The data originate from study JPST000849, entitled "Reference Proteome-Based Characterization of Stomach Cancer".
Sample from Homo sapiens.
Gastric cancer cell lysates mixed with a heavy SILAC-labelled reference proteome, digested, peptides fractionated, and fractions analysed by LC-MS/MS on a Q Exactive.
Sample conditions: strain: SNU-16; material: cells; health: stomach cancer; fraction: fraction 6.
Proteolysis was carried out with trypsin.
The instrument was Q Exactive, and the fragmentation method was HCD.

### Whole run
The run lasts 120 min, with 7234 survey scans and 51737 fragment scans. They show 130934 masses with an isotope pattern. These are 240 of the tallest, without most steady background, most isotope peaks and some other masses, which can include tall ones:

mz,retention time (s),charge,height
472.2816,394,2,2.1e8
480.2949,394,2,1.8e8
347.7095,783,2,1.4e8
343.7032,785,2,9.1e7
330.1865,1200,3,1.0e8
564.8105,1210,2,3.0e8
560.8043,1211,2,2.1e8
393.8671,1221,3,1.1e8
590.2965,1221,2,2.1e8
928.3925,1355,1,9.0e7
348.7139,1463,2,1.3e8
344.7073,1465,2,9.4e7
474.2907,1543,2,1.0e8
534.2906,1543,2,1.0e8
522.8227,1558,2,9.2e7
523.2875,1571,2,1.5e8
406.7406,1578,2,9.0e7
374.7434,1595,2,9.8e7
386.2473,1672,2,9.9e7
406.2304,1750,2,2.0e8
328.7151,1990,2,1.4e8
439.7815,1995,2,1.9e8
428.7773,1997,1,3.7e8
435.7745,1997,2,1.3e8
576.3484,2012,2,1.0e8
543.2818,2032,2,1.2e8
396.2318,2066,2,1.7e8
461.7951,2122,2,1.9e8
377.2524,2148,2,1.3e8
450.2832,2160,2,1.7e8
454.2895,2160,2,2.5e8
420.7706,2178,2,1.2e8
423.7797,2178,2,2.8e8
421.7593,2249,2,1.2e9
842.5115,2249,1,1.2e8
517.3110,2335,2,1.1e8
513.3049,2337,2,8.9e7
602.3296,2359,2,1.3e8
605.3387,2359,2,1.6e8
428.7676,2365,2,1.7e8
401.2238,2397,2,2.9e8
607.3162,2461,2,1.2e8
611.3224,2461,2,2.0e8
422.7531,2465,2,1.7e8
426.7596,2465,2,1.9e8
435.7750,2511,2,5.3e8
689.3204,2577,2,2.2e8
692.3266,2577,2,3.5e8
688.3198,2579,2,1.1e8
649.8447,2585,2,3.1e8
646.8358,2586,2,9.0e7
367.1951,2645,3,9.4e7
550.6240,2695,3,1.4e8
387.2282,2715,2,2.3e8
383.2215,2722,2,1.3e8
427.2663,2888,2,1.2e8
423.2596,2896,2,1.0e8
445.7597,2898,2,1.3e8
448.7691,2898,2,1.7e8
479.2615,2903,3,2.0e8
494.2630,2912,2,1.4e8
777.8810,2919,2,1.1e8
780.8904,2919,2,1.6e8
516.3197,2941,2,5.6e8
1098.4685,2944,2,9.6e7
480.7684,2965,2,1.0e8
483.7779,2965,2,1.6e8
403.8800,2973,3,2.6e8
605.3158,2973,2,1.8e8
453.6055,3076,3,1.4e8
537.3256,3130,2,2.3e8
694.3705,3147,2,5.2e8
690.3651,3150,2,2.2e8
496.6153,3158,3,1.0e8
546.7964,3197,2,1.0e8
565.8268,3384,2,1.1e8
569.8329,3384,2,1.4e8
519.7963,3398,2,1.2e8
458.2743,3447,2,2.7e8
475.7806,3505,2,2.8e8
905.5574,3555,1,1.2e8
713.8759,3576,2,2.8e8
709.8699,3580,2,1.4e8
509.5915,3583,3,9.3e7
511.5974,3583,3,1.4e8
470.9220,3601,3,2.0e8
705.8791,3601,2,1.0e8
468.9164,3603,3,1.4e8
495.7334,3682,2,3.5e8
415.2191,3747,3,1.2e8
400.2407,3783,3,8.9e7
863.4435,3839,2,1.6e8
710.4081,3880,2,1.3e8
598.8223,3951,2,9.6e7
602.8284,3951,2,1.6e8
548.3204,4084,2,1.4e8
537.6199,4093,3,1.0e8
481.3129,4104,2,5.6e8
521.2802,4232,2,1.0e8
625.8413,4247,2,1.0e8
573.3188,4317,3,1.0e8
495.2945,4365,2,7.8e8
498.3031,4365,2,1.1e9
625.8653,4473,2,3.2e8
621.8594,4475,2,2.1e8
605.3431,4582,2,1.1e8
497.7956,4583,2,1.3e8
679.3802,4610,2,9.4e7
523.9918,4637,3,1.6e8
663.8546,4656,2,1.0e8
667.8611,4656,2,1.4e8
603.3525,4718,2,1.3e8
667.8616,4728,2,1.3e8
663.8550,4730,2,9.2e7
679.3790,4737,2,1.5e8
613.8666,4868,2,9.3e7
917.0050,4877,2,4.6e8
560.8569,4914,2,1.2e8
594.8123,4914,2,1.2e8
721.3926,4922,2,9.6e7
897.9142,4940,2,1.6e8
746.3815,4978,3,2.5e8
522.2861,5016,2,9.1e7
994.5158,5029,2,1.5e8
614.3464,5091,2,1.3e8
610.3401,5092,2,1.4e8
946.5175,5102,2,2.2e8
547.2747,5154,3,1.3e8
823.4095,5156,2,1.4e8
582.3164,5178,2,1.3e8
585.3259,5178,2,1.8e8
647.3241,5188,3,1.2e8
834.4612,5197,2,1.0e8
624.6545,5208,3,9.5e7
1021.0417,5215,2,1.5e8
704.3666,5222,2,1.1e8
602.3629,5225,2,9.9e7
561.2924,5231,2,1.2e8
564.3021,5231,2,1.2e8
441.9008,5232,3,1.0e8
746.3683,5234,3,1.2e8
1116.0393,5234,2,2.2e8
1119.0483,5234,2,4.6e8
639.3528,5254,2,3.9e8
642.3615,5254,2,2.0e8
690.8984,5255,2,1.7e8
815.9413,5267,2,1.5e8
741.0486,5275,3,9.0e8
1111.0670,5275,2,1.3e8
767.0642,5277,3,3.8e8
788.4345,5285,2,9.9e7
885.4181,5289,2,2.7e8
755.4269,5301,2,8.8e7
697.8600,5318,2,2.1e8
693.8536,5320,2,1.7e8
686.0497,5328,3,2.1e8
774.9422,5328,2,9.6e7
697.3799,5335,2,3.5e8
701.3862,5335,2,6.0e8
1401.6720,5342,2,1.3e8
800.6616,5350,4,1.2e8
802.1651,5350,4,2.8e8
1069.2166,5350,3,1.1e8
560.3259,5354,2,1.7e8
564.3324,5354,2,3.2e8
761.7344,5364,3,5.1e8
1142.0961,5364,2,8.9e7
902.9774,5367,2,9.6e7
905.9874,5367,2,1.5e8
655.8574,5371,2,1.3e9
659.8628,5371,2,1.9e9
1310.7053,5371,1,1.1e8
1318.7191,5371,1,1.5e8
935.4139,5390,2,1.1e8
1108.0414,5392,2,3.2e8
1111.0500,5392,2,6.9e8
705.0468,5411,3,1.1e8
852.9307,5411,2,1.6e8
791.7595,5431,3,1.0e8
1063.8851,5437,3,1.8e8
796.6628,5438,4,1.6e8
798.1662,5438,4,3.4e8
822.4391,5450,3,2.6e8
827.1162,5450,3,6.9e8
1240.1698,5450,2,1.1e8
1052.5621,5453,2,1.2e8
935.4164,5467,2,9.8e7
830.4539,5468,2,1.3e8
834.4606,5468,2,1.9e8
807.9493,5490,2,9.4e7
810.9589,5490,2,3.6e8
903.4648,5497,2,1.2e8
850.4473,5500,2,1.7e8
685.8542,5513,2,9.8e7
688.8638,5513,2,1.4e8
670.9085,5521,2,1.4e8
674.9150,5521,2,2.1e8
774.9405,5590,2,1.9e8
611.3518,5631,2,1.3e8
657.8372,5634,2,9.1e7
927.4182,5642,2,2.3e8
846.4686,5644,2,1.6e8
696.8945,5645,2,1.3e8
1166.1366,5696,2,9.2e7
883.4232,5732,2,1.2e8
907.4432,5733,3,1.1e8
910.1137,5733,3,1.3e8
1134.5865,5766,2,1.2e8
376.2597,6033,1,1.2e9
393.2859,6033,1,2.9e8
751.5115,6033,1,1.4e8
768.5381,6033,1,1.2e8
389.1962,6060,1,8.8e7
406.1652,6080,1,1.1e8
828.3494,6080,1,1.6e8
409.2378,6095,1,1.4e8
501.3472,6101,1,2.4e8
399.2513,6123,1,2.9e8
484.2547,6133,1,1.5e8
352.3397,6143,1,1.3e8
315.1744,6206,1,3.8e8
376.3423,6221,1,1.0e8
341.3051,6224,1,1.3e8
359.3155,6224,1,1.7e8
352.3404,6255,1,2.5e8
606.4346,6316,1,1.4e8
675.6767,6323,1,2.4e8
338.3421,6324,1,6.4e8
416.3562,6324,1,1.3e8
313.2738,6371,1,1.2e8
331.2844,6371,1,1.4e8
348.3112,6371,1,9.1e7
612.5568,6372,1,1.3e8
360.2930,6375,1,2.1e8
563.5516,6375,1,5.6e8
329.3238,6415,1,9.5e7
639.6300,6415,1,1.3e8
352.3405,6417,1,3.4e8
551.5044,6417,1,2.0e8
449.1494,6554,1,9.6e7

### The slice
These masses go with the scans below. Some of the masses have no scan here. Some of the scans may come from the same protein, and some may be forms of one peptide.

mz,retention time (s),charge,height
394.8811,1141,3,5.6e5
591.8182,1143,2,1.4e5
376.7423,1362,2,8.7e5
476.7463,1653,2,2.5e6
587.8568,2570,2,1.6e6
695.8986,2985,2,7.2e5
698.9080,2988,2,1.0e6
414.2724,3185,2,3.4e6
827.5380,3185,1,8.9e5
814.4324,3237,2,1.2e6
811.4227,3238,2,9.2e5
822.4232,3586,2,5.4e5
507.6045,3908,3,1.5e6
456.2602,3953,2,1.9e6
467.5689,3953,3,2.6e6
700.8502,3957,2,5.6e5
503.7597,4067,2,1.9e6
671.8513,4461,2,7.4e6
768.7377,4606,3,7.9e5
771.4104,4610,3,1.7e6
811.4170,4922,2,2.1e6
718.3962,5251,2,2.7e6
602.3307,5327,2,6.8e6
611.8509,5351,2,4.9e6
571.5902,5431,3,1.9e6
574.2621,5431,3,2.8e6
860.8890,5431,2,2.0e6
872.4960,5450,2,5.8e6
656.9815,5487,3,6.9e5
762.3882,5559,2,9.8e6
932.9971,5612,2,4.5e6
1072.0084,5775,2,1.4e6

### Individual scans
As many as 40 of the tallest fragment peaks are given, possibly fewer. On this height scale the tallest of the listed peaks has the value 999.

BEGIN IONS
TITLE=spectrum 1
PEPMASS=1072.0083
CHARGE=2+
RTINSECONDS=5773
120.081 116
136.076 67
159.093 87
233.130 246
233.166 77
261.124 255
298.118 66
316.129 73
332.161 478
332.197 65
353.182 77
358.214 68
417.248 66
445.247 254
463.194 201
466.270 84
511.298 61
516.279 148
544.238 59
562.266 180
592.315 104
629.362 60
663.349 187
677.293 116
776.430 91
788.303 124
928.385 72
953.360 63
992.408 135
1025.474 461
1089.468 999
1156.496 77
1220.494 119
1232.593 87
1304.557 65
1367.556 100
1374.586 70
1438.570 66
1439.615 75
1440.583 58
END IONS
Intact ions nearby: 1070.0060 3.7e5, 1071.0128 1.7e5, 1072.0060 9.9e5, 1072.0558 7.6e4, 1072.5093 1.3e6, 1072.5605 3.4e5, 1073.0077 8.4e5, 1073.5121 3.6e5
Fragment matches: 1089.468 -> y_9; 332.161 -> int PYA; 663.349 -> int PYALAF; 516.279 -> int PYALA; 992.408 -> y_8; 1220.494 -> y_10; 120.081 -> imm F; 592.315 -> b_5; 1367.556 -> y_11; 776.430 -> b_7; 233.166 -> a_2; 1156.496 -> y_10-CH4SO; 358.214 -> b_3; 136.076 -> imm Y; 332.197 -> int LAF; 544.238 -> int PPGYE
Candidates, best first:
  LFPYALAFMPPGYEEDM[Oxidation]K[Label:13C(6)15N(2)]	0.80

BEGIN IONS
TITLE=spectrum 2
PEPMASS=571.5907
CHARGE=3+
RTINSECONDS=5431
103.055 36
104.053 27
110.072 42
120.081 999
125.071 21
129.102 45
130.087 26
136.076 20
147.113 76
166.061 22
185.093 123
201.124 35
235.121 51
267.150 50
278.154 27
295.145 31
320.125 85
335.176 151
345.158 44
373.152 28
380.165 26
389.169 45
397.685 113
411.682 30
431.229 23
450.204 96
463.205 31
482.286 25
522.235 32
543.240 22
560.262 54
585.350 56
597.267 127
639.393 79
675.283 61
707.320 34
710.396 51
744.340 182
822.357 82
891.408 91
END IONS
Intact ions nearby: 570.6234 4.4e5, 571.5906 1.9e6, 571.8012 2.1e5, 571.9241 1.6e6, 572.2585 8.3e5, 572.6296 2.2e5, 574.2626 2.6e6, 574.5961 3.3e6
Fragment matches: 120.081 -> imm F; 744.340 -> y_6; 335.176 -> y_3; 597.267 -> y_5; 185.093 -> a_2; 450.204 -> y_4; 891.408 -> y_7; 320.125 -> int FDG; 822.357 -> b_7; 147.113 -> y_1; 675.283 -> b_6; 560.262 -> int PPHNN; 235.121 -> int PH; 267.150 -> int FF-CO; 129.102 -> y_1-H2O; 110.072 -> imm H; 463.205 -> int PHNN; 295.145 -> int FF; 411.682 -> b_7++; 104.053 -> imm M; 278.154 -> y_2; 130.087 -> y_1-NH3
Candidates, best first:
  DPPHNNFFFFDGMK	0.99

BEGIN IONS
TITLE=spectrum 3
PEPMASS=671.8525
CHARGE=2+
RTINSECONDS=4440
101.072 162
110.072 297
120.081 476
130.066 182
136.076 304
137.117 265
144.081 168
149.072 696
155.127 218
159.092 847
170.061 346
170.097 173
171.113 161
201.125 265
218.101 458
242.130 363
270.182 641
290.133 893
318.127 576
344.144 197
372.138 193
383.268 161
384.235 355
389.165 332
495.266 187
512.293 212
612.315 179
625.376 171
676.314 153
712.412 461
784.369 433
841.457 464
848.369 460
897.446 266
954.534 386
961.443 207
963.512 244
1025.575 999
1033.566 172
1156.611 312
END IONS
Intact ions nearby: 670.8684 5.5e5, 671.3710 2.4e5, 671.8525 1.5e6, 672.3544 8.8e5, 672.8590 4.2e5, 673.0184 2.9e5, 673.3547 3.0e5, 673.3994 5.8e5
Fragment matches: 1025.575 -> y_9; 290.133 -> a_2; 159.092 -> imm W; 318.127 -> b_2; 841.457 -> y_7; 712.412 -> y_6; 954.534 -> y_8; 384.235 -> y_3; 389.165 -> b_3; 1156.611 -> y_10; 201.125 -> int SL; 137.117 -> y_1-H2O; 155.127 -> y_1; 512.293 -> y_4; 495.266 -> y_4-NH3; 625.376 -> y_5; 101.072 -> imm Q
Candidates, best first:
  WMALESLQTQK[Label:13C(6)15N(2)]	0.99

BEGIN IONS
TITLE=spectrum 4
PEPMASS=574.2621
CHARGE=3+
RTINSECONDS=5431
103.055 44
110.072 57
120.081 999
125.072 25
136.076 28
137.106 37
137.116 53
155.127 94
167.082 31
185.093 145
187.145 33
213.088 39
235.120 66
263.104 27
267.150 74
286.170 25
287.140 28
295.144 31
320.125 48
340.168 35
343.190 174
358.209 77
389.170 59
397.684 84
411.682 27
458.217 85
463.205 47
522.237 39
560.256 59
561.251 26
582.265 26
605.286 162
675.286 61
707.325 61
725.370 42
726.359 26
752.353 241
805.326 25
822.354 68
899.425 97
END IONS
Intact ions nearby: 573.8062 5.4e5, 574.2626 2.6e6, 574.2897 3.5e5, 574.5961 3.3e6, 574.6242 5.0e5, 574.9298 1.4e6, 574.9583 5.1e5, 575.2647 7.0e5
Relative to scan 2, the neutral mass is about 8.01 Da heavier. Shared peaks include scan 2's b_6, b_7 and b_7++. Shifted by that mass: that scan's y_1 to 155.127, y_2 to 286.170, y_3 to 343.190, y_4 to 458.217, y_5 to 605.286.
Fragment matches: 120.081 -> imm F; 752.353 -> y_6; 343.190 -> y_3; 605.286 -> y_5; 185.093 -> a_2; 899.425 -> y_7; 155.127 -> y_1; 458.217 -> y_4; 267.150 -> int FF-CO; 822.354 -> b_7; 235.120 -> int PH; 675.286 -> b_6; 707.325 -> int PPHNNF; 560.256 -> int PPHNN; 110.072 -> imm H; 137.116 -> y_1-H2O; 320.125 -> int FDG; 463.205 -> int PHNN; 213.088 -> b_2; 295.144 -> int FF; 263.104 -> int FD; 411.682 -> b_7++; 805.326 -> b_7-NH3; 286.170 -> y_2
Candidates, best first:
  DPPHNNFFFFDGMK[Label:13C(6)15N(2)]	0.99

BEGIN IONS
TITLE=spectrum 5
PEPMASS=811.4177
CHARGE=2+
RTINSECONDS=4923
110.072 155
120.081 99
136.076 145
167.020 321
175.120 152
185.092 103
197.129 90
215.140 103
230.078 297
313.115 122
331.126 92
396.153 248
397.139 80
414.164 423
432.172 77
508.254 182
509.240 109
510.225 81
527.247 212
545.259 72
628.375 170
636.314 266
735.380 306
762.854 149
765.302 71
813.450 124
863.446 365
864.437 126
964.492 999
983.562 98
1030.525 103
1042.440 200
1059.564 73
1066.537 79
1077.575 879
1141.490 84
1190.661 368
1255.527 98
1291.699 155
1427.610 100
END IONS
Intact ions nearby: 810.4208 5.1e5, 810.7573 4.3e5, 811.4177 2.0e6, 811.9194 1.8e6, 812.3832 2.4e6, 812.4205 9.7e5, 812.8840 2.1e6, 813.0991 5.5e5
Fragment matches: 964.492 -> y_8; 1077.575 -> y_9; 414.164 -> b_4-H2O; 1190.661 -> y_10; 863.446 -> y_7; 735.380 -> y_6; 230.078 -> b_2; 636.314 -> y_5; 527.247 -> b_5-H2O; 508.254 -> y_4; 1291.699 -> y_11; 175.120 -> y_1; 313.115 -> b_3-H2O; 215.140 -> int TL; 331.126 -> b_3; 197.129 -> int TL-H2O; 432.172 -> b_4; 1059.564 -> y_9-H2O; 545.259 -> b_5
Candidates, best first:
  DNTTLLTQVQTTMR	0.99

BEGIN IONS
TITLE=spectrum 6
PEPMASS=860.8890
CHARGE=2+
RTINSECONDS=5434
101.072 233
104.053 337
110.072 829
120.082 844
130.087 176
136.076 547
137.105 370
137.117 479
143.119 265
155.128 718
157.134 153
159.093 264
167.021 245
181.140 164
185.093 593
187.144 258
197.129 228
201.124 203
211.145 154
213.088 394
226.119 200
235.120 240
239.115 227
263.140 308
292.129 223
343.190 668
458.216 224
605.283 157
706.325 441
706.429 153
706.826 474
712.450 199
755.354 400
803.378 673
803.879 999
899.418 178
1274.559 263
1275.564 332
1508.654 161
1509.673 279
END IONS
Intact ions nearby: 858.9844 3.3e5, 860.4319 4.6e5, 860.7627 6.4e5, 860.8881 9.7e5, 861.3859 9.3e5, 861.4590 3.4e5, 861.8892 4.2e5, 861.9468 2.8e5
The same neutral mass as scan 4, in a different charge state and at about the same time. Shared peaks include scan 4's b_2, y_1, y_3, y_4, y_5 and y_7.
Fragment matches: 803.879 -> y_13++ isotope; 120.082 -> imm F; 110.072 -> imm H; 155.128 -> y_1; 803.378 -> y_13++; 343.190 -> y_3; 185.093 -> a_2; 137.117 -> y_1-H2O; 706.826 -> y_11++ isotope; 706.325 -> y_11++; 213.088 -> b_2; 104.053 -> imm M; 1275.564 -> y_10 isotope; 1274.559 -> y_10; 235.120 -> int PH; 458.216 -> y_4; 292.129 -> b_3-H2O; 899.418 -> y_7; 605.283 -> y_5
Candidates, best first:
  DPPHNNFFFFDGMK[Label:13C(6)15N(2)]	0.99

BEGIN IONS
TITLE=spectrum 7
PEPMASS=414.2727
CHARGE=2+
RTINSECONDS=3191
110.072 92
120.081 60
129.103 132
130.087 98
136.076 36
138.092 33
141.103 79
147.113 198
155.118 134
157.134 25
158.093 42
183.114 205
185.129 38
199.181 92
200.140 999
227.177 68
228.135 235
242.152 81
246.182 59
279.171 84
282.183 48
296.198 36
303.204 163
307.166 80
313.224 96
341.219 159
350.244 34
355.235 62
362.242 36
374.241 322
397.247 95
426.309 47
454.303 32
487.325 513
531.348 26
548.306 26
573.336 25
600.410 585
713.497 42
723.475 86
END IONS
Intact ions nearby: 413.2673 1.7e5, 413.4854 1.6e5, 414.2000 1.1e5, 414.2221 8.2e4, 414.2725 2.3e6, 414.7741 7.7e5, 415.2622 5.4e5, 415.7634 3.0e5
Fragment matches: 200.140 -> a_2; 600.410 -> y_6; 487.325 -> y_5; 374.241 -> y_4; 228.135 -> b_2; 147.113 -> y_1; 303.204 -> y_3; 341.219 -> b_3; 129.103 -> y_1-H2O; 130.087 -> y_1-NH3; 313.224 -> a_3; 199.181 -> int LI-CO; 242.152 -> int LAG; 227.177 -> int LI; 355.235 -> int ILAG; 246.182 -> y_2; 426.309 -> a_4; 713.497 -> y_7; 185.129 -> int LA; 454.303 -> b_4; 157.134 -> int LA-CO
Candidates, best first:
  NLILAGVK	0.99

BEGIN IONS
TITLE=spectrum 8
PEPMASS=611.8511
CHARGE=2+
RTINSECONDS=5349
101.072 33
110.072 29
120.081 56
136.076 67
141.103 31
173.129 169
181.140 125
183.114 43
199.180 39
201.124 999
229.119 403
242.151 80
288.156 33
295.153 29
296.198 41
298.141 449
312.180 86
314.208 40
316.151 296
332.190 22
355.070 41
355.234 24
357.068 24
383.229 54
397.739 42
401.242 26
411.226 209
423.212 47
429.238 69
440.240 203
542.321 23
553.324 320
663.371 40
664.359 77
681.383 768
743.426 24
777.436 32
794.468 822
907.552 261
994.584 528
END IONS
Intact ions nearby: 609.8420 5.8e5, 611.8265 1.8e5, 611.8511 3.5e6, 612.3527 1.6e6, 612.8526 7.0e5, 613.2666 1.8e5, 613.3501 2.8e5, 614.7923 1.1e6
Fragment matches: 201.124 -> a_2; 794.468 -> y_6; 681.383 -> y_5; 994.584 -> y_8; 298.141 -> b_3-H2O; 229.119 -> b_2; 553.324 -> y_4; 316.151 -> b_3; 907.552 -> y_7; 411.226 -> b_4-H2O; 440.240 -> y_3; 181.140 -> y_1; 312.180 -> y_2; 242.151 -> int LQ; 664.359 -> y_5-NH3; 429.238 -> b_4; 423.212 -> y_3-NH3; 397.739 -> y_6++; 296.198 -> int LSL-H2O; 314.208 -> int LSL; 288.156 -> a_3; 101.072 -> imm Q; 777.436 -> y_6-NH3; 295.153 -> y_2-NH3; 401.242 -> a_4; 355.234 -> int LLQ; 542.321 -> b_5
Candidates, best first:
  DLSLLQIQMR[Label:13C(6)]	0.99

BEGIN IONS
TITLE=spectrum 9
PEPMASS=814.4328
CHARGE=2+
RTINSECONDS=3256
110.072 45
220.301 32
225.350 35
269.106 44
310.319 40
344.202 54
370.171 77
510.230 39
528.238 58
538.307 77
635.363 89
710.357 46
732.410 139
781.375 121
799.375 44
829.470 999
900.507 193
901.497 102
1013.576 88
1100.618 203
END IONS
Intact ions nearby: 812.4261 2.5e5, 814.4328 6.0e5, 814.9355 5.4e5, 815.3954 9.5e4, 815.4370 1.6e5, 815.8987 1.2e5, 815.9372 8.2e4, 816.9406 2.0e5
Fragment matches: 829.470 -> y_7; 1100.618 -> y_10; 900.507 -> y_8; 732.410 -> y_6; 781.375 -> b_9-H2O; 635.363 -> y_5; 1013.576 -> y_9; 538.307 -> y_4; 370.171 -> int PSGQ; 528.238 -> b_6; 344.202 -> y_2; 710.357 -> b_8-H2O; 510.230 -> b_6-H2O
Candidates, best first:
  TGPSGQSLAPPPPPYR[Label:13C(6)]	0.99

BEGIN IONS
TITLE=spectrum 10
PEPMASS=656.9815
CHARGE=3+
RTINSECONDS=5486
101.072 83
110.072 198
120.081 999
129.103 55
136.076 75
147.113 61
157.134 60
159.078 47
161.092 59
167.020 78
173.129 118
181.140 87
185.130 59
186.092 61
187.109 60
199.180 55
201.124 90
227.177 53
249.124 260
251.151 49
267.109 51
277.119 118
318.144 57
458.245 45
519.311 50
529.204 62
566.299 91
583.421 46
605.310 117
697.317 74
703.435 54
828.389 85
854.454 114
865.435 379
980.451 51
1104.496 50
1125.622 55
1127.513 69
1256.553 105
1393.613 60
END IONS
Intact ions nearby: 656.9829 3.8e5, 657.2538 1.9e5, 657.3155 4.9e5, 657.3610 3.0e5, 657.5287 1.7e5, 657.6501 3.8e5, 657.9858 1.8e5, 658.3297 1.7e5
Fragment matches: 120.081 -> imm F; 865.435 -> y_6; 249.124 -> a_2; 110.072 -> imm H; 277.119 -> b_2; 605.310 -> y_4; 1256.553 -> y_9; 181.140 -> y_1; 136.076 -> imm Y; 697.317 -> y_10++; 1127.513 -> y_8; 529.204 -> int HEFD; 1393.613 -> y_10; 187.109 -> int SV; 267.109 -> int HE; 980.451 -> y_7; 1104.496 -> b_9; 251.151 -> int IH; 458.245 -> y_3
Candidates, best first:
  FESVIHEFDPYFNYR[Label:13C(6)]	0.99

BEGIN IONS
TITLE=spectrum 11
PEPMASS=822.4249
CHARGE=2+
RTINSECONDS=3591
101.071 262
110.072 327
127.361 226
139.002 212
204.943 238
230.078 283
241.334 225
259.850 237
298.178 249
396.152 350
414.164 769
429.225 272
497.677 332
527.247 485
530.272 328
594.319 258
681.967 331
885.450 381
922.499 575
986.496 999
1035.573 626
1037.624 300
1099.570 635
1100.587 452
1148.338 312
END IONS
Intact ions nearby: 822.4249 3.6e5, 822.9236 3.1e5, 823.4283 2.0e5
Against scan 5, this peptide measures about 22.01 Da heavier. Shared peaks include that scan's b_2. Moved by the same mass: scan 5's y_4 to 530.272, y_7 to 885.450, y_9 to 1099.570.
Fragment matches: 986.496 -> b_9; 414.164 -> b_4-H2O; 1099.570 -> y_9; 922.499 -> y_8-CH4SO; 527.247 -> b_5-H2O; 885.450 -> y_7; 530.272 -> y_4; 230.078 -> b_2; 429.225 -> y_3; 101.071 -> imm Q
Candidates, best first:
  DNTTLLTQVQTTM[Oxidation]R[Label:13C(6)]	0.90

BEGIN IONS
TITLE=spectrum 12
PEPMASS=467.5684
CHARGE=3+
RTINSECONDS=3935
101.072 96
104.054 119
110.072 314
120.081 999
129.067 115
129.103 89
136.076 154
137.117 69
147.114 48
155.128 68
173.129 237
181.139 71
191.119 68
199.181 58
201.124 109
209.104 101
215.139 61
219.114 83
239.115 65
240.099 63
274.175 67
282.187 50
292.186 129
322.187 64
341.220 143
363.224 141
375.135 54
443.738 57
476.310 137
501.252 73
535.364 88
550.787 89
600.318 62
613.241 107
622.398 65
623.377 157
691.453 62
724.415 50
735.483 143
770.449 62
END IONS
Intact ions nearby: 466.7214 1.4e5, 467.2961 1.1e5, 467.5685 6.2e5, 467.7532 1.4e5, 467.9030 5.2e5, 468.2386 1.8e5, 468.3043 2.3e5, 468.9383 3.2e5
Fragment matches: 120.081 -> imm F; 110.072 -> imm H; 623.377 -> y_5; 363.224 -> y_3; 476.310 -> y_4; 292.186 -> y_2; 104.054 -> imm M; 613.241 -> b_5-H2O; 209.104 -> int AH; 101.072 -> a_1; 137.117 -> y_1-H2O; 155.128 -> y_1; 274.175 -> y_2-H2O; 239.115 -> b_2-H2O; 322.187 -> int LAH; 240.099 -> b_2-NH3; 770.449 -> y_6; 375.135 -> int MQD
Candidates, best first:
  QQMQDFFLAHK[Label:13C(6)15N(2)]	0.99

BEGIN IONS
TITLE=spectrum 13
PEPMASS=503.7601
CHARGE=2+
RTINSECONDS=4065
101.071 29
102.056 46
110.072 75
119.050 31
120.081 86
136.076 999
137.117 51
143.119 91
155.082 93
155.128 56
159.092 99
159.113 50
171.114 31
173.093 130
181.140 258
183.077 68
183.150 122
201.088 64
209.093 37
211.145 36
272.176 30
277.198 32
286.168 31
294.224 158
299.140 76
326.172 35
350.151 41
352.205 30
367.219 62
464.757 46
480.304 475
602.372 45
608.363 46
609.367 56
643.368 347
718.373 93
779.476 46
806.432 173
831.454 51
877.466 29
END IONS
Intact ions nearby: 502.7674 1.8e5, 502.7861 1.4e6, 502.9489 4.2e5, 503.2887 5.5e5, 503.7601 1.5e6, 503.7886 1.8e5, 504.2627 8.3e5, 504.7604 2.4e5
Fragment matches: 136.076 -> imm Y; 480.304 -> y_3; 643.368 -> y_4; 181.140 -> y_1; 806.432 -> y_5; 294.224 -> y_2; 173.093 -> a_2; 159.092 -> imm W; 183.077 -> b_2-H2O; 201.088 -> b_2; 102.056 -> a_1; 350.151 -> int YW; 277.198 -> y_2-NH3; 877.466 -> y_6
Candidates, best first:
  EAYYWLR[Label:13C(6)]	0.99

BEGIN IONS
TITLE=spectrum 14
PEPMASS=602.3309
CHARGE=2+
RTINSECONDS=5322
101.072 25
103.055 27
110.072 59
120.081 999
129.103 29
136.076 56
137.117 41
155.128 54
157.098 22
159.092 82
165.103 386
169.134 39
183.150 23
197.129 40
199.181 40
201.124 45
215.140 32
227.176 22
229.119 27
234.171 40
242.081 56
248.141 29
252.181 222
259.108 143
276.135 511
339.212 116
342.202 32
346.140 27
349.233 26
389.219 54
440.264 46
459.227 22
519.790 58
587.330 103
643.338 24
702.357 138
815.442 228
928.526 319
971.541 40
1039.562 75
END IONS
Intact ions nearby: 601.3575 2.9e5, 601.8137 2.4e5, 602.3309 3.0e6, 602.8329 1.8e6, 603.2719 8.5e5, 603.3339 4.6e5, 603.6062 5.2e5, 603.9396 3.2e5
Fragment matches: 120.081 -> imm F; 276.135 -> b_2; 928.526 -> y_8; 815.442 -> y_7; 252.181 -> y_2; 259.108 -> b_2-NH3; 702.357 -> y_6; 339.212 -> y_3; 587.330 -> y_5; 1039.562 -> y_9-NH3; 519.790 -> y_9-H2O++; 389.219 -> b_3; 155.128 -> y_1; 440.264 -> y_4; 201.124 -> int LD-CO; 137.117 -> y_1-H2O; 199.181 -> int IL-CO; 234.171 -> y_2-H2O; 342.202 -> int ILD; 248.141 -> a_2; 229.119 -> int LD; 101.072 -> imm Q; 227.176 -> int IL
Candidates, best first:
  FQILDFTSPK[Label:13C(6)15N(2)]	0.99

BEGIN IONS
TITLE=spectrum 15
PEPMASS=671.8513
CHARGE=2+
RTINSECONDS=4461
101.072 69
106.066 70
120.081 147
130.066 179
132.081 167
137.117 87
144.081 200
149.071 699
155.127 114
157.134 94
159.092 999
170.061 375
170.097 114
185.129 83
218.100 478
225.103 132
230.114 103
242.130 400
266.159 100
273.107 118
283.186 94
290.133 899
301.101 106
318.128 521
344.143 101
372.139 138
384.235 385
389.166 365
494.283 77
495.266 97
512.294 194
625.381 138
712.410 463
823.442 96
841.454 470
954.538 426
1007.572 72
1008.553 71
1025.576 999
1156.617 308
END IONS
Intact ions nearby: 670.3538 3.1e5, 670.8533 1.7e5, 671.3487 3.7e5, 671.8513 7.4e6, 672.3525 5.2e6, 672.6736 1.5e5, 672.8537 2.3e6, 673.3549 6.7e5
The same precursor as scan 3 and at about the same time. The peaks in common include that scan's y_3, y_4, y_5, y_6, y_7, y_8, y_9 and y_10.
Fragment matches: 1025.576 -> y_9; 159.092 -> imm W; 290.133 -> a_2; 318.128 -> b_2; 841.454 -> y_7; 712.410 -> y_6; 954.538 -> y_8; 384.235 -> y_3; 389.166 -> b_3; 1156.617 -> y_10; 512.294 -> y_4; 625.381 -> y_5; 155.127 -> y_1; 230.114 -> int QT; 266.159 -> y_2-NH3; 495.266 -> y_4-NH3; 823.442 -> y_7-H2O; 283.186 -> y_2; 157.134 -> int AL-CO; 137.117 -> y_1-H2O; 185.129 -> int AL; 494.283 -> y_4-H2O; 1007.572 -> y_9-H2O; 1008.553 -> y_9-NH3; 101.072 -> imm Q
Candidates, best first:
  WMALESLQTQK[Label:13C(6)15N(2)]	0.99

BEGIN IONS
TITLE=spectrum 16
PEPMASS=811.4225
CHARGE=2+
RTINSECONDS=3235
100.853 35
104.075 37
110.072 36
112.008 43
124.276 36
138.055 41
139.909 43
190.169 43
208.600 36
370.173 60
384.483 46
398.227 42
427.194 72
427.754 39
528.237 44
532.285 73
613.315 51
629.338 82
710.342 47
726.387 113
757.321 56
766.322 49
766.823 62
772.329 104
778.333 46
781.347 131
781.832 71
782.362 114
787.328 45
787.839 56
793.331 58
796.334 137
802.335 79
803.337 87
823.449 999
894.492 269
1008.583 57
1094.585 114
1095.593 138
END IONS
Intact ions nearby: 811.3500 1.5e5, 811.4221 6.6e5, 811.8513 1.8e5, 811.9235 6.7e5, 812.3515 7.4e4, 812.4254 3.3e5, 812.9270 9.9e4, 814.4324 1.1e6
Relative to scan 9, this peptide measures about 6.02 Da lighter. The peaks in common include scan 9's b_6. Shifted by that mass: that scan's y_4 to 532.285, y_5 to 629.338, y_6 to 726.387, y_7 to 823.449, y_8 to 894.492.
Fragment matches: 823.449 -> y_7; 894.492 -> y_8; 1095.593 -> y_10 isotope; 782.362 -> b_9-NH3; 1094.585 -> y_10; 726.387 -> y_6; 629.338 -> y_5; 532.285 -> y_4; 370.173 -> int PSGQ; 710.342 -> b_8-H2O; 528.237 -> b_6
Candidates, best first:
  TGPSGQSLAPPPPPYR	0.90

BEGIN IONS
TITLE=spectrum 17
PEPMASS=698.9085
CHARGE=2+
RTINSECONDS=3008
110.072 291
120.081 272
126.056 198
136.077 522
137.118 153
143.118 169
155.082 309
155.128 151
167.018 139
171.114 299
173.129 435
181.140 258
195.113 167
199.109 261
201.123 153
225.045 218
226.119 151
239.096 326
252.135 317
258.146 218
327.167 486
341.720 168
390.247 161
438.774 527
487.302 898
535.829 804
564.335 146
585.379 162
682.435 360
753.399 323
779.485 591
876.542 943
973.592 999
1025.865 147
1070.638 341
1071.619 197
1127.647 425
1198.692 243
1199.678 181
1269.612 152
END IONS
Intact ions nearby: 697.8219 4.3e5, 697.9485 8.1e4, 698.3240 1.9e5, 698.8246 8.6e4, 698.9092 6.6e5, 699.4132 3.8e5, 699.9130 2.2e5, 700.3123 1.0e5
Fragment matches: 973.592 -> y_9; 876.542 -> y_8; 487.302 -> y_9++; 535.829 -> y_10++; 779.485 -> y_7; 438.774 -> y_8++; 327.167 -> b_4; 1127.647 -> y_11; 682.435 -> y_6; 1070.638 -> y_10; 252.135 -> b_3-H2O; 155.082 -> int GP; 171.114 -> a_2; 199.109 -> b_2; 181.140 -> y_1; 1198.692 -> y_12; 195.113 -> int PP; 585.379 -> y_5; 390.247 -> y_7++; 226.119 -> int PAG; 564.335 -> y_11++
Candidates, best first:
  TPAGPPPPPPPPLR[Label:13C(6)]	0.99

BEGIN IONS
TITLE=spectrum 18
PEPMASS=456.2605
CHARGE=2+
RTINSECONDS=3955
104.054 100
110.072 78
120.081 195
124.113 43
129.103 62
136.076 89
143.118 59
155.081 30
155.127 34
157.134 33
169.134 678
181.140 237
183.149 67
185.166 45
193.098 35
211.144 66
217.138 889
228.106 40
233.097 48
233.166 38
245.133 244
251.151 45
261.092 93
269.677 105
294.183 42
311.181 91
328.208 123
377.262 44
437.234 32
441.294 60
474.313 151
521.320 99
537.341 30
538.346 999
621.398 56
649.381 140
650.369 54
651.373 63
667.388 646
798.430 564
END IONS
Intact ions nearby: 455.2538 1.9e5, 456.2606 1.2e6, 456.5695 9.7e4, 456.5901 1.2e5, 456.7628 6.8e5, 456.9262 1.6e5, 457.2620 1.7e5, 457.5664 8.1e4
Fragment matches: 538.346 -> y_4; 217.138 -> a_2; 667.388 -> y_5; 798.430 -> y_6; 245.133 -> b_2; 181.140 -> y_1; 120.081 -> imm F; 649.381 -> y_5-H2O; 328.208 -> y_2; 269.677 -> y_4++; 104.054 -> imm M; 521.320 -> y_4-NH3; 261.092 -> int ME; 311.181 -> y_2-NH3; 183.149 -> int PL-CO; 211.144 -> int PL; 441.294 -> y_3; 650.369 -> y_5-NH3; 233.097 -> int ME-CO
Candidates, best first:
  IMEPLFR[Label:13C(6)]	0.99

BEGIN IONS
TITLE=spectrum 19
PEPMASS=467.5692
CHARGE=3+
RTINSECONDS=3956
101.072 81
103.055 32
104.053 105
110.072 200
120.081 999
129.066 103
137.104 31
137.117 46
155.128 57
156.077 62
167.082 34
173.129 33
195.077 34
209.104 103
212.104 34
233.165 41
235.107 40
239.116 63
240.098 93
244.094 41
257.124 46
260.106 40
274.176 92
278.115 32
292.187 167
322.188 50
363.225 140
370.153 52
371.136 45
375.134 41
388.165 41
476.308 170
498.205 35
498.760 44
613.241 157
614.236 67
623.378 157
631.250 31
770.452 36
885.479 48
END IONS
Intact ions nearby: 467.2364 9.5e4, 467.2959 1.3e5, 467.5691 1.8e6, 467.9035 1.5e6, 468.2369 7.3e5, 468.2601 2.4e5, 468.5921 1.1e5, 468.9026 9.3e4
Same precursor as scan 12 and at about the same time. Shared peaks include scan 12's y_1, y_2, y_3, y_4, y_5 and y_6.
Fragment matches: 120.081 -> imm F; 110.072 -> imm H; 476.308 -> y_4; 292.187 -> y_2; 623.378 -> y_5; 613.241 -> b_5-H2O; 363.225 -> y_3; 104.053 -> imm M; 209.104 -> int AH; 240.098 -> b_2-NH3; 274.176 -> y_2-H2O; 101.072 -> a_1; 614.236 -> b_5-NH3; 239.116 -> b_2-H2O; 155.128 -> y_1; 370.153 -> b_3-H2O; 322.188 -> int LAH; 885.479 -> y_7; 137.117 -> y_1-H2O; 257.124 -> b_2; 371.136 -> b_3-NH3; 498.760 -> y_8-NH3++; 375.134 -> int MQD; 244.094 -> int QD; 388.165 -> b_3; 260.106 -> int QM; 770.452 -> y_6; 498.205 -> b_4-H2O; 631.250 -> b_5
Candidates, best first:
  QQMQDFFLAHK[Label:13C(6)15N(2)]	0.99

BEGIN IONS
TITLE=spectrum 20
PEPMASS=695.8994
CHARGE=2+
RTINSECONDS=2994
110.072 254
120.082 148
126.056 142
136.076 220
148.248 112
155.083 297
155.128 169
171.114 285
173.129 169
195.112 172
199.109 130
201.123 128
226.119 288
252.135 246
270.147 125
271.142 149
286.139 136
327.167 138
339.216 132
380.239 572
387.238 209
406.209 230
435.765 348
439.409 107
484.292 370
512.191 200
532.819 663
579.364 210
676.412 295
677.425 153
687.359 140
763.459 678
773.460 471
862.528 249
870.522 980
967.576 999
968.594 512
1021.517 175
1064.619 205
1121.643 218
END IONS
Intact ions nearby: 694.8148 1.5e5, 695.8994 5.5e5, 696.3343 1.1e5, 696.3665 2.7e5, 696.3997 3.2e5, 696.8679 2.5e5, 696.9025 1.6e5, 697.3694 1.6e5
Relative to scan 17, the neutral mass is about 6.02 Da lighter. Recurring here: scan 17's b_2 and b_4. Moved by the same mass, divided by the ion's charge: that scan's y_5 to 579.364, y_6 to 676.412, y_7 to 773.460, y_7++ to 387.238, y_8 to 870.522.
Fragment matches: 967.576 -> y_9; 870.522 -> y_8; 532.819 -> y_10++; 773.460 -> y_7; 484.292 -> y_9++; 435.765 -> y_8++; 155.083 -> int GP; 676.412 -> y_6; 226.119 -> int PAG; 171.114 -> a_2; 252.135 -> b_3-H2O; 406.209 -> b_5-H2O; 1121.643 -> y_11; 579.364 -> y_5; 387.238 -> y_7++; 1064.619 -> y_10; 195.112 -> int PP; 327.167 -> b_4; 199.109 -> b_2; 270.147 -> b_3
Candidates, best first:
  TPAGPPPPPPPPLR	0.99

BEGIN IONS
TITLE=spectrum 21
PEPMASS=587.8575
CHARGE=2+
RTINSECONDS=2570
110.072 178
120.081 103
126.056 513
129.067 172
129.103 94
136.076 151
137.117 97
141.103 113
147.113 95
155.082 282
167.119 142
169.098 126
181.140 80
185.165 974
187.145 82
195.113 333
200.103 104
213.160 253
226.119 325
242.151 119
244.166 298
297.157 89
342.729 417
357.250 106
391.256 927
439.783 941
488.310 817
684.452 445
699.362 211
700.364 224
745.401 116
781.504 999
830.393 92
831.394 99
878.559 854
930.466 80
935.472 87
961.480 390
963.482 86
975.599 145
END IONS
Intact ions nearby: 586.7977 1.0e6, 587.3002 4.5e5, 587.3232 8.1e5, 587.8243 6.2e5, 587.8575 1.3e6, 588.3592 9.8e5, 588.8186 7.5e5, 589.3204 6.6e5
Fragment matches: 781.504 -> y_7; 185.165 -> int VI-CO; 439.783 -> y_8++; 391.256 -> y_7++; 878.559 -> y_8; 488.310 -> y_9++; 684.452 -> y_6; 342.729 -> y_6++; 195.113 -> int PP; 213.160 -> int VI; 129.067 -> b_2; 167.119 -> int PP-CO; 169.098 -> int AP; 141.103 -> int AP-CO; 200.103 -> b_3; 297.157 -> b_4; 181.140 -> y_1
Candidates, best first:
  GAAPPPPPPVIR[Label:13C(6)]	0.99

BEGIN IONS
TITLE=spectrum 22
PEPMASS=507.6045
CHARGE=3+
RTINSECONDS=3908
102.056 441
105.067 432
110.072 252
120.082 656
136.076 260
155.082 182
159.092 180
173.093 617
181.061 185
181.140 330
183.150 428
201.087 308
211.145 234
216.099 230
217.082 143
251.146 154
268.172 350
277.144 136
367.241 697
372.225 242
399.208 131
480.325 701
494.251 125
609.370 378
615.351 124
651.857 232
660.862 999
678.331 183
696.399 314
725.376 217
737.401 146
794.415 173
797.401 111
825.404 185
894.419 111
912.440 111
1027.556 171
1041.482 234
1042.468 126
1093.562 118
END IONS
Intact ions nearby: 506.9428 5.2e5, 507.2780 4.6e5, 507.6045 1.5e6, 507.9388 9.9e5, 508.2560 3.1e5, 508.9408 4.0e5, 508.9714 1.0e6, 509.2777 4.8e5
Fragment matches: 660.862 -> y_11++; 480.325 -> y_4; 367.241 -> y_3; 120.082 -> imm F; 173.093 -> a_2; 102.056 -> imm E; 609.370 -> y_5; 268.172 -> y_2; 181.140 -> y_1; 696.399 -> y_6; 201.087 -> b_2; 1041.482 -> b_9; 651.857 -> y_11-H2O++; 825.404 -> b_7; 678.331 -> b_6; 1027.556 -> y_9; 251.146 -> y_2-NH3; 217.082 -> int SE; 494.251 -> b_4; 894.419 -> b_8-H2O; 912.440 -> b_8
Candidates, best first:
  AEMR[Label:13C(6)]PSFSELVSR[Label:13C(6)]	0.99

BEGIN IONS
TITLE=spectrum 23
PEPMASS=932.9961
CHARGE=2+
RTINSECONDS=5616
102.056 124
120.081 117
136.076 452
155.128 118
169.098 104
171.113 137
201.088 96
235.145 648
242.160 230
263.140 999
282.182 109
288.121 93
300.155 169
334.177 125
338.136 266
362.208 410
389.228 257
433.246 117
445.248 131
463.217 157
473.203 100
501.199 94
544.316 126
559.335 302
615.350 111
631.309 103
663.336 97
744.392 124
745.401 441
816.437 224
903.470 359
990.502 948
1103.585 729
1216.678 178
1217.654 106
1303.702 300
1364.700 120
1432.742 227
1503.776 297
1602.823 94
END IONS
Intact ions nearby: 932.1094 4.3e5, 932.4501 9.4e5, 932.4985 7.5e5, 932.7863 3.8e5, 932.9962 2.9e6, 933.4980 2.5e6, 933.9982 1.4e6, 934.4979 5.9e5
Fragment matches: 263.140 -> b_2; 990.502 -> y_10; 1103.585 -> y_11; 235.145 -> a_2; 136.076 -> imm Y; 745.401 -> y_7; 362.208 -> b_3; 903.470 -> y_9; 559.335 -> y_5; 1303.702 -> y_13; 1503.776 -> y_15; 389.228 -> y_3; 242.160 -> y_2; 1432.742 -> y_14; 816.437 -> y_8; 1216.678 -> y_12; 300.155 -> int VAE; 463.217 -> int YVAE; 171.113 -> int VA; 334.177 -> int YVA; 102.056 -> imm E; 744.392 -> b_7-H2O; 155.128 -> y_1; 433.246 -> b_4; 120.081 -> imm F; 631.309 -> b_6-H2O; 201.088 -> int AE; 288.121 -> int AES
Candidates, best first:
  VYVAESLISSAGEGLFSK[Label:13C(6)15N(2)]	0.99

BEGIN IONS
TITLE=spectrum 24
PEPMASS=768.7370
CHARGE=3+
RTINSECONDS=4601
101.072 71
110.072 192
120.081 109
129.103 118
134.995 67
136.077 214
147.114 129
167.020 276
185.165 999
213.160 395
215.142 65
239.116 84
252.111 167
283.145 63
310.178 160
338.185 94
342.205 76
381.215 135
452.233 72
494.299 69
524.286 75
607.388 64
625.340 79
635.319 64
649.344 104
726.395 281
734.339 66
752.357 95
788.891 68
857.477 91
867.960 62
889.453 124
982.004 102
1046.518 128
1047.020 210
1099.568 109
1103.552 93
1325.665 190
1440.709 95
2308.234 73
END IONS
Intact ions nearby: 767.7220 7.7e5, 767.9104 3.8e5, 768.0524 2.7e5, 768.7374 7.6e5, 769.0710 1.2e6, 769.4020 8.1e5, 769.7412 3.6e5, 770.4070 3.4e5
Fragment matches: 185.165 -> a_2; 213.160 -> b_2; 136.077 -> imm Y; 1047.020 -> y_18++ isotope; 110.072 -> imm H; 1325.665 -> y_11; 252.111 -> int HN; 310.178 -> y_2; 381.215 -> y_3; 147.114 -> y_1; 1046.518 -> y_18++; 129.103 -> y_1-H2O; 1099.568 -> y_9; 982.004 -> y_17++; 338.185 -> int TVH; 857.477 -> y_7; 342.205 -> b_3; 101.072 -> imm Q; 494.299 -> y_4; 788.891 -> y_13++; 607.388 -> y_5
Candidates, best first:
  VLESVTVHNPENQSYLIAYK	0.99

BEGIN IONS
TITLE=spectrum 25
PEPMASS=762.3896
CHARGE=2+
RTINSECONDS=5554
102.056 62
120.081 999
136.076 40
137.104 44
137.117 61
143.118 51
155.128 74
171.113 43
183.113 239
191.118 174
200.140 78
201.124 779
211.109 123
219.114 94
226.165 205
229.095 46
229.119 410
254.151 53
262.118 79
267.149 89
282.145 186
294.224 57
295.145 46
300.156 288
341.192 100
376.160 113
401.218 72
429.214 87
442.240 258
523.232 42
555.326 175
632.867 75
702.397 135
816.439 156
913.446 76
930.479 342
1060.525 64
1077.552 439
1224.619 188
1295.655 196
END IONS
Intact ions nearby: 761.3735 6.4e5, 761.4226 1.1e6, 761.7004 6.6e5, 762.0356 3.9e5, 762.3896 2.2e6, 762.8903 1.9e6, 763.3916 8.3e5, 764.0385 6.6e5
Fragment matches: 120.081 -> imm F; 201.124 -> a_2; 1077.552 -> y_9; 229.119 -> b_2; 930.479 -> y_8; 300.156 -> b_3; 442.240 -> y_4; 226.165 -> y_2; 1295.655 -> y_11; 1224.619 -> y_10; 282.145 -> b_3-H2O; 555.326 -> y_5; 191.118 -> int AF-CO; 816.439 -> y_7; 702.397 -> y_6; 211.109 -> b_2-H2O; 376.160 -> int FNN; 341.192 -> y_3; 219.114 -> int AF; 267.149 -> int FF-CO; 429.214 -> b_4-H2O; 262.118 -> int FN; 913.446 -> y_8-NH3; 155.128 -> y_1; 1060.525 -> y_9-NH3; 102.056 -> a_1; 137.117 -> y_1-H2O; 143.118 -> int VA-CO; 295.145 -> int FF; 229.095 -> int NN; 171.113 -> int VA; 523.232 -> int FFNN
Candidates, best first:
  EVAFFNNFLTDAK[Label:13C(6)15N(2)]	0.99

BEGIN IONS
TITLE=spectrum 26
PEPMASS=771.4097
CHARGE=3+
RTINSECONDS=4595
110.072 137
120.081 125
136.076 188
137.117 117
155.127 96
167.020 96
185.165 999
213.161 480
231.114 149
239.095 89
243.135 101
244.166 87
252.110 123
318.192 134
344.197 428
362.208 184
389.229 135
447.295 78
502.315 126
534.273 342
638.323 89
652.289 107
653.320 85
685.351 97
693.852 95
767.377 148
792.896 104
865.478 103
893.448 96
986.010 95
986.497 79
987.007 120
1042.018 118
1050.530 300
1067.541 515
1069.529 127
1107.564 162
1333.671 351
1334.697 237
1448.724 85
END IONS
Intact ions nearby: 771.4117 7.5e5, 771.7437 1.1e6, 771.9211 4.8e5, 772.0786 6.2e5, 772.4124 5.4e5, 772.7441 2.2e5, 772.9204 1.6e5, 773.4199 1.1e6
Compared with scan 24, the neutral mass is about 8.02 Da heavier. Shared peaks include scan 24's b_2. Moved by the same mass, divided by the ion's charge: that scan's y_1 to 155.127, y_2 to 318.192, y_3 to 389.229, y_4 to 502.315, y_13++ to 792.896.
Fragment matches: 185.165 -> a_2; 213.161 -> b_2; 1050.530 -> y_18++; 136.076 -> imm Y; 110.072 -> imm H; 389.229 -> y_3; 318.192 -> y_2; 502.315 -> y_4; 252.110 -> int HN; 1042.018 -> y_18-NH3++; 137.117 -> y_1-H2O; 792.896 -> y_13++; 865.478 -> b_8; 243.135 -> int LE; 155.127 -> y_1; 986.010 -> y_17++
Candidates, best first:
  VLESVTVHNPENQSYLIAYK[Label:13C(6)15N(2)]	0.90

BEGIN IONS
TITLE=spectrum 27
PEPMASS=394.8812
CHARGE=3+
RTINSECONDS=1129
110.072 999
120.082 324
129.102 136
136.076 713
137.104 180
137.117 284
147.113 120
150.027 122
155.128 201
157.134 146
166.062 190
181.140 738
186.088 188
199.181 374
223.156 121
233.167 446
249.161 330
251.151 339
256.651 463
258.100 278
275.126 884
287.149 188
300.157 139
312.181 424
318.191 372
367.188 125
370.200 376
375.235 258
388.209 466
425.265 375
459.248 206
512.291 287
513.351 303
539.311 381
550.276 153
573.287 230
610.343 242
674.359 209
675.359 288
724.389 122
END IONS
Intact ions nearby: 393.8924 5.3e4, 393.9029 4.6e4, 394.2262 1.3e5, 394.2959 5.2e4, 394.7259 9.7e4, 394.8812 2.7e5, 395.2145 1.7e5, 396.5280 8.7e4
Fragment matches: 110.072 -> imm H; 275.126 -> b_2; 181.140 -> y_1; 388.209 -> b_3; 312.181 -> y_2; 539.311 -> y_4; 370.200 -> b_3-H2O; 425.265 -> y_3; 251.151 -> int HI; 610.343 -> y_5; 573.287 -> b_5; 459.248 -> b_4; 287.149 -> b_5++; 186.088 -> int AN; 724.389 -> y_6; 223.156 -> int HI-CO
Candidates, best first:
  HHIANANLMR[Label:13C(6)]	0.99

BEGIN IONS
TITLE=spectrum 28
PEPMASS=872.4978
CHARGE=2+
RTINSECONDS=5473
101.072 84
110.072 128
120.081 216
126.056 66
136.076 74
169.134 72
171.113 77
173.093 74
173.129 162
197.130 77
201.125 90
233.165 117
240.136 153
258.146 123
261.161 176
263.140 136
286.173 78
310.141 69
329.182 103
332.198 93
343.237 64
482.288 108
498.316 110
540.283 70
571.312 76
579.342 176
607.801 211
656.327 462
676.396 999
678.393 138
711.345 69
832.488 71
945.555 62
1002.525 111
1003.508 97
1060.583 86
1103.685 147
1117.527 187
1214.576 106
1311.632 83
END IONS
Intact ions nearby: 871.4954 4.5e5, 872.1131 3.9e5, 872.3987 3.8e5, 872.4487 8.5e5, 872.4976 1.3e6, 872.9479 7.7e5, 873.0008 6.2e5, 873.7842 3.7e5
Fragment matches: 676.396 -> y_6; 579.342 -> y_5; 240.136 -> b_3-H2O; 258.146 -> b_3; 482.288 -> y_4; 329.182 -> int GSIA; 1060.583 -> y_10; 286.173 -> y_2; 171.113 -> b_2; 571.312 -> b_6; 832.488 -> y_8; 945.555 -> y_9
Candidates, best first:
  LGSIAEIDLGVPPPVMK[Label:13C(6)15N(2)]	0.99

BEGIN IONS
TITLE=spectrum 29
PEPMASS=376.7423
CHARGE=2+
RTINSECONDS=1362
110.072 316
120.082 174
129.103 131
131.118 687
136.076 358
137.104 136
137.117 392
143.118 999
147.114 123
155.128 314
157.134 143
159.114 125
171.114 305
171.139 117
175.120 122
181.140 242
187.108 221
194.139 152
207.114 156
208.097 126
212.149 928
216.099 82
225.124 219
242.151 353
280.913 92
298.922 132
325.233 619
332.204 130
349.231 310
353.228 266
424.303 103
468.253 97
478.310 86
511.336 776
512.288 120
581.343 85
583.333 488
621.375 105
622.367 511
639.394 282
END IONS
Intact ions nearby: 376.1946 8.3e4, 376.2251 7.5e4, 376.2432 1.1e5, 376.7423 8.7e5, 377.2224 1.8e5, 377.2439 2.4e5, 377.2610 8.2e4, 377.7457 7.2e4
Fragment matches: 212.149 -> y_2; 511.336 -> y_5; 325.233 -> y_3; 622.367 -> y_6-NH3; 137.117 -> y_1-H2O; 242.151 -> b_2; 155.128 -> y_1; 639.394 -> y_6; 225.124 -> b_2-NH3; 194.139 -> y_2-H2O; 424.303 -> y_4
Candidates, best first:
  LQSVLGK[Label:13C(6)15N(2)]	0.99

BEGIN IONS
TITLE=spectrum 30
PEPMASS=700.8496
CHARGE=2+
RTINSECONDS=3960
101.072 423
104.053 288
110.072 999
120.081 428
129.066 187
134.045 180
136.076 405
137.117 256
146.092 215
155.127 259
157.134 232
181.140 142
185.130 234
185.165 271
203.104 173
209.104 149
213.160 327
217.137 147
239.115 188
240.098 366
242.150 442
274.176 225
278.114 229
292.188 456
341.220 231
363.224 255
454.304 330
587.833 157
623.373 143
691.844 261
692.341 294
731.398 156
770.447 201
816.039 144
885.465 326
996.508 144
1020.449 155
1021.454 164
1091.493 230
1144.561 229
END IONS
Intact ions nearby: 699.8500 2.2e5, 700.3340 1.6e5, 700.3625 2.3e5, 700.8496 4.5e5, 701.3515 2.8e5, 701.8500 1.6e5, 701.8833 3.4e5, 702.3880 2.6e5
The same neutral mass as scan 19, in a different charge state and at about the same time. The peaks in common include scan 19's y_1, y_2, y_3, y_5, y_6 and y_7.
Fragment matches: 110.072 -> imm H; 292.188 -> y_2; 120.081 -> imm F; 101.072 -> a_1; 240.098 -> b_2-NH3; 885.465 -> y_7; 692.341 -> p-NH3++; 104.053 -> imm M; 691.844 -> p-H2O++; 155.127 -> y_1; 137.117 -> y_1-H2O; 363.224 -> y_3; 185.130 -> int LA; 157.134 -> int LA-CO; 1091.493 -> b_9-H2O; 1144.561 -> y_9; 274.176 -> y_2-H2O; 770.447 -> y_6; 239.115 -> b_2-H2O; 1021.454 -> b_8-NH3; 1020.449 -> b_8-H2O; 209.104 -> int AH; 996.508 -> y_8-NH3; 623.373 -> y_5
Candidates, best first:
  QQMQDFFLAHK[Label:13C(6)15N(2)]	0.99

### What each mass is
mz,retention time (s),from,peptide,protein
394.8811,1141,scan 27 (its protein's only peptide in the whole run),HHIANANLMR[Label:13C(6)],DHPS (rests on one peptide)
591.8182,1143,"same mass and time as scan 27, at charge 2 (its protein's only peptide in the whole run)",HHIANANLMR[Label:13C(6)],DHPS (rests on one peptide)
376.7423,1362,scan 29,LQSVLGK[Label:13C(6)15N(2)],DCTN2
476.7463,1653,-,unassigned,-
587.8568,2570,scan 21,GAAPPPPPPVIR[Label:13C(6)],WIPF2
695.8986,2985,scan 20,TPAGPPPPPPPPLR,WIPF2
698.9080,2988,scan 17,TPAGPPPPPPPPLR[Label:13C(6)],WIPF2
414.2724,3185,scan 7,NLILAGVK,SAE1
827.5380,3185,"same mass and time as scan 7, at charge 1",NLILAGVK,SAE1
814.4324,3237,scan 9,TGPSGQSLAPPPPPYR[Label:13C(6)],WIPF2
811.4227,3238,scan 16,TGPSGQSLAPPPPPYR,WIPF2
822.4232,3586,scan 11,DNTTLLTQVQTTM[Oxidation]R[Label:13C(6)],DCTN2
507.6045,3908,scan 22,AEMR[Label:13C(6)]PSFSELVSR[Label:13C(6)],MET
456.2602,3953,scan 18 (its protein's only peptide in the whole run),IMEPLFR[Label:13C(6)],PPP2R5C (rests on one peptide)
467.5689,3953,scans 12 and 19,QQMQDFFLAHK[Label:13C(6)15N(2)],SRRT
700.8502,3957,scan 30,QQMQDFFLAHK[Label:13C(6)15N(2)],SRRT
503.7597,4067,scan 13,EAYYWLR[Label:13C(6)],STT3A
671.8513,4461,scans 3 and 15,WMALESLQTQK[Label:13C(6)15N(2)],MET
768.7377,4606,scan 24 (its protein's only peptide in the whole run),VLESVTVHNPENQSYLIAYK,WAPL (rests on one peptide)
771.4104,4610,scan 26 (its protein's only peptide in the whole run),VLESVTVHNPENQSYLIAYK[Label:13C(6)15N(2)],WAPL (rests on one peptide)
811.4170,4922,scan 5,DNTTLLTQVQTTMR,DCTN2
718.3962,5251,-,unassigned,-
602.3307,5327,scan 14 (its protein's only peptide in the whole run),FQILDFTSPK[Label:13C(6)15N(2)],MRPL1 (rests on one peptide)
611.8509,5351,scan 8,DLSLLQIQMR[Label:13C(6)],NAA15 (or a close relative)
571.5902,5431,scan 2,DPPHNNFFFFDGMK,SAE1
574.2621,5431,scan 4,DPPHNNFFFFDGMK[Label:13C(6)15N(2)],SAE1
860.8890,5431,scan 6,DPPHNNFFFFDGMK[Label:13C(6)15N(2)],SAE1
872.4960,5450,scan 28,LGSIAEIDLGVPPPVMK[Label:13C(6)15N(2)],SRRT
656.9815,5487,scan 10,FESVIHEFDPYFNYR[Label:13C(6)],STT3A
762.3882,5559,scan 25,EVAFFNNFLTDAK[Label:13C(6)15N(2)],SRRT
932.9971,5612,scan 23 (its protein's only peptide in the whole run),VYVAESLISSAGEGLFSK[Label:13C(6)15N(2)],SETD7 (rests on one peptide)
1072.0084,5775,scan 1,LFPYALAFMPPGYEEDM[Oxidation]K[Label:13C(6)15N(2)] (uncertain),"NAA15, if the peptide is right"

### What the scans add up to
- Scans 2, 4, 6 and 7: 2 peptides of SUMO-activating enzyme subunit 1 (SAE1, Q9UBE0). These scans cover residues 54-61 and 322-335 of its 346 residues.
- Scans 3, 15 and 22: 2 peptides of Hepatocyte growth factor receptor (MET, P08581). These scans cover residues 1249-1259 and 1324-1336 of its 1390 residues.
- Scans 5, 11 and 29: 2 peptides of Dynactin subunit 2 (DCTN2, Q13561). These scans cover residues 283-289 and 366-379 of its 401 residues.
- Scans 9, 16, 17, 20 and 21: 3 peptides of WAS/WASL-interacting protein family member 2 (WIPF2, Q8TF74). These scans cover residues 241-256, 322-333 and 366-379 of its 440 residues.
- Scans 10 and 13: 2 peptides of Dolichyl-diphosphooligosaccharide--protein glycosyltransferase subunit STT3A (STT3A, P46977). These scans cover residues 41-55 and 507-513 of its 705 residues.
- Scans 12, 19, 25, 28 and 30: 3 peptides of Serrate RNA effector molecule homolog (SRRT, Q9BXP5). These scans cover residues 134-150, 182-192 and 746-758 of its 876 residues.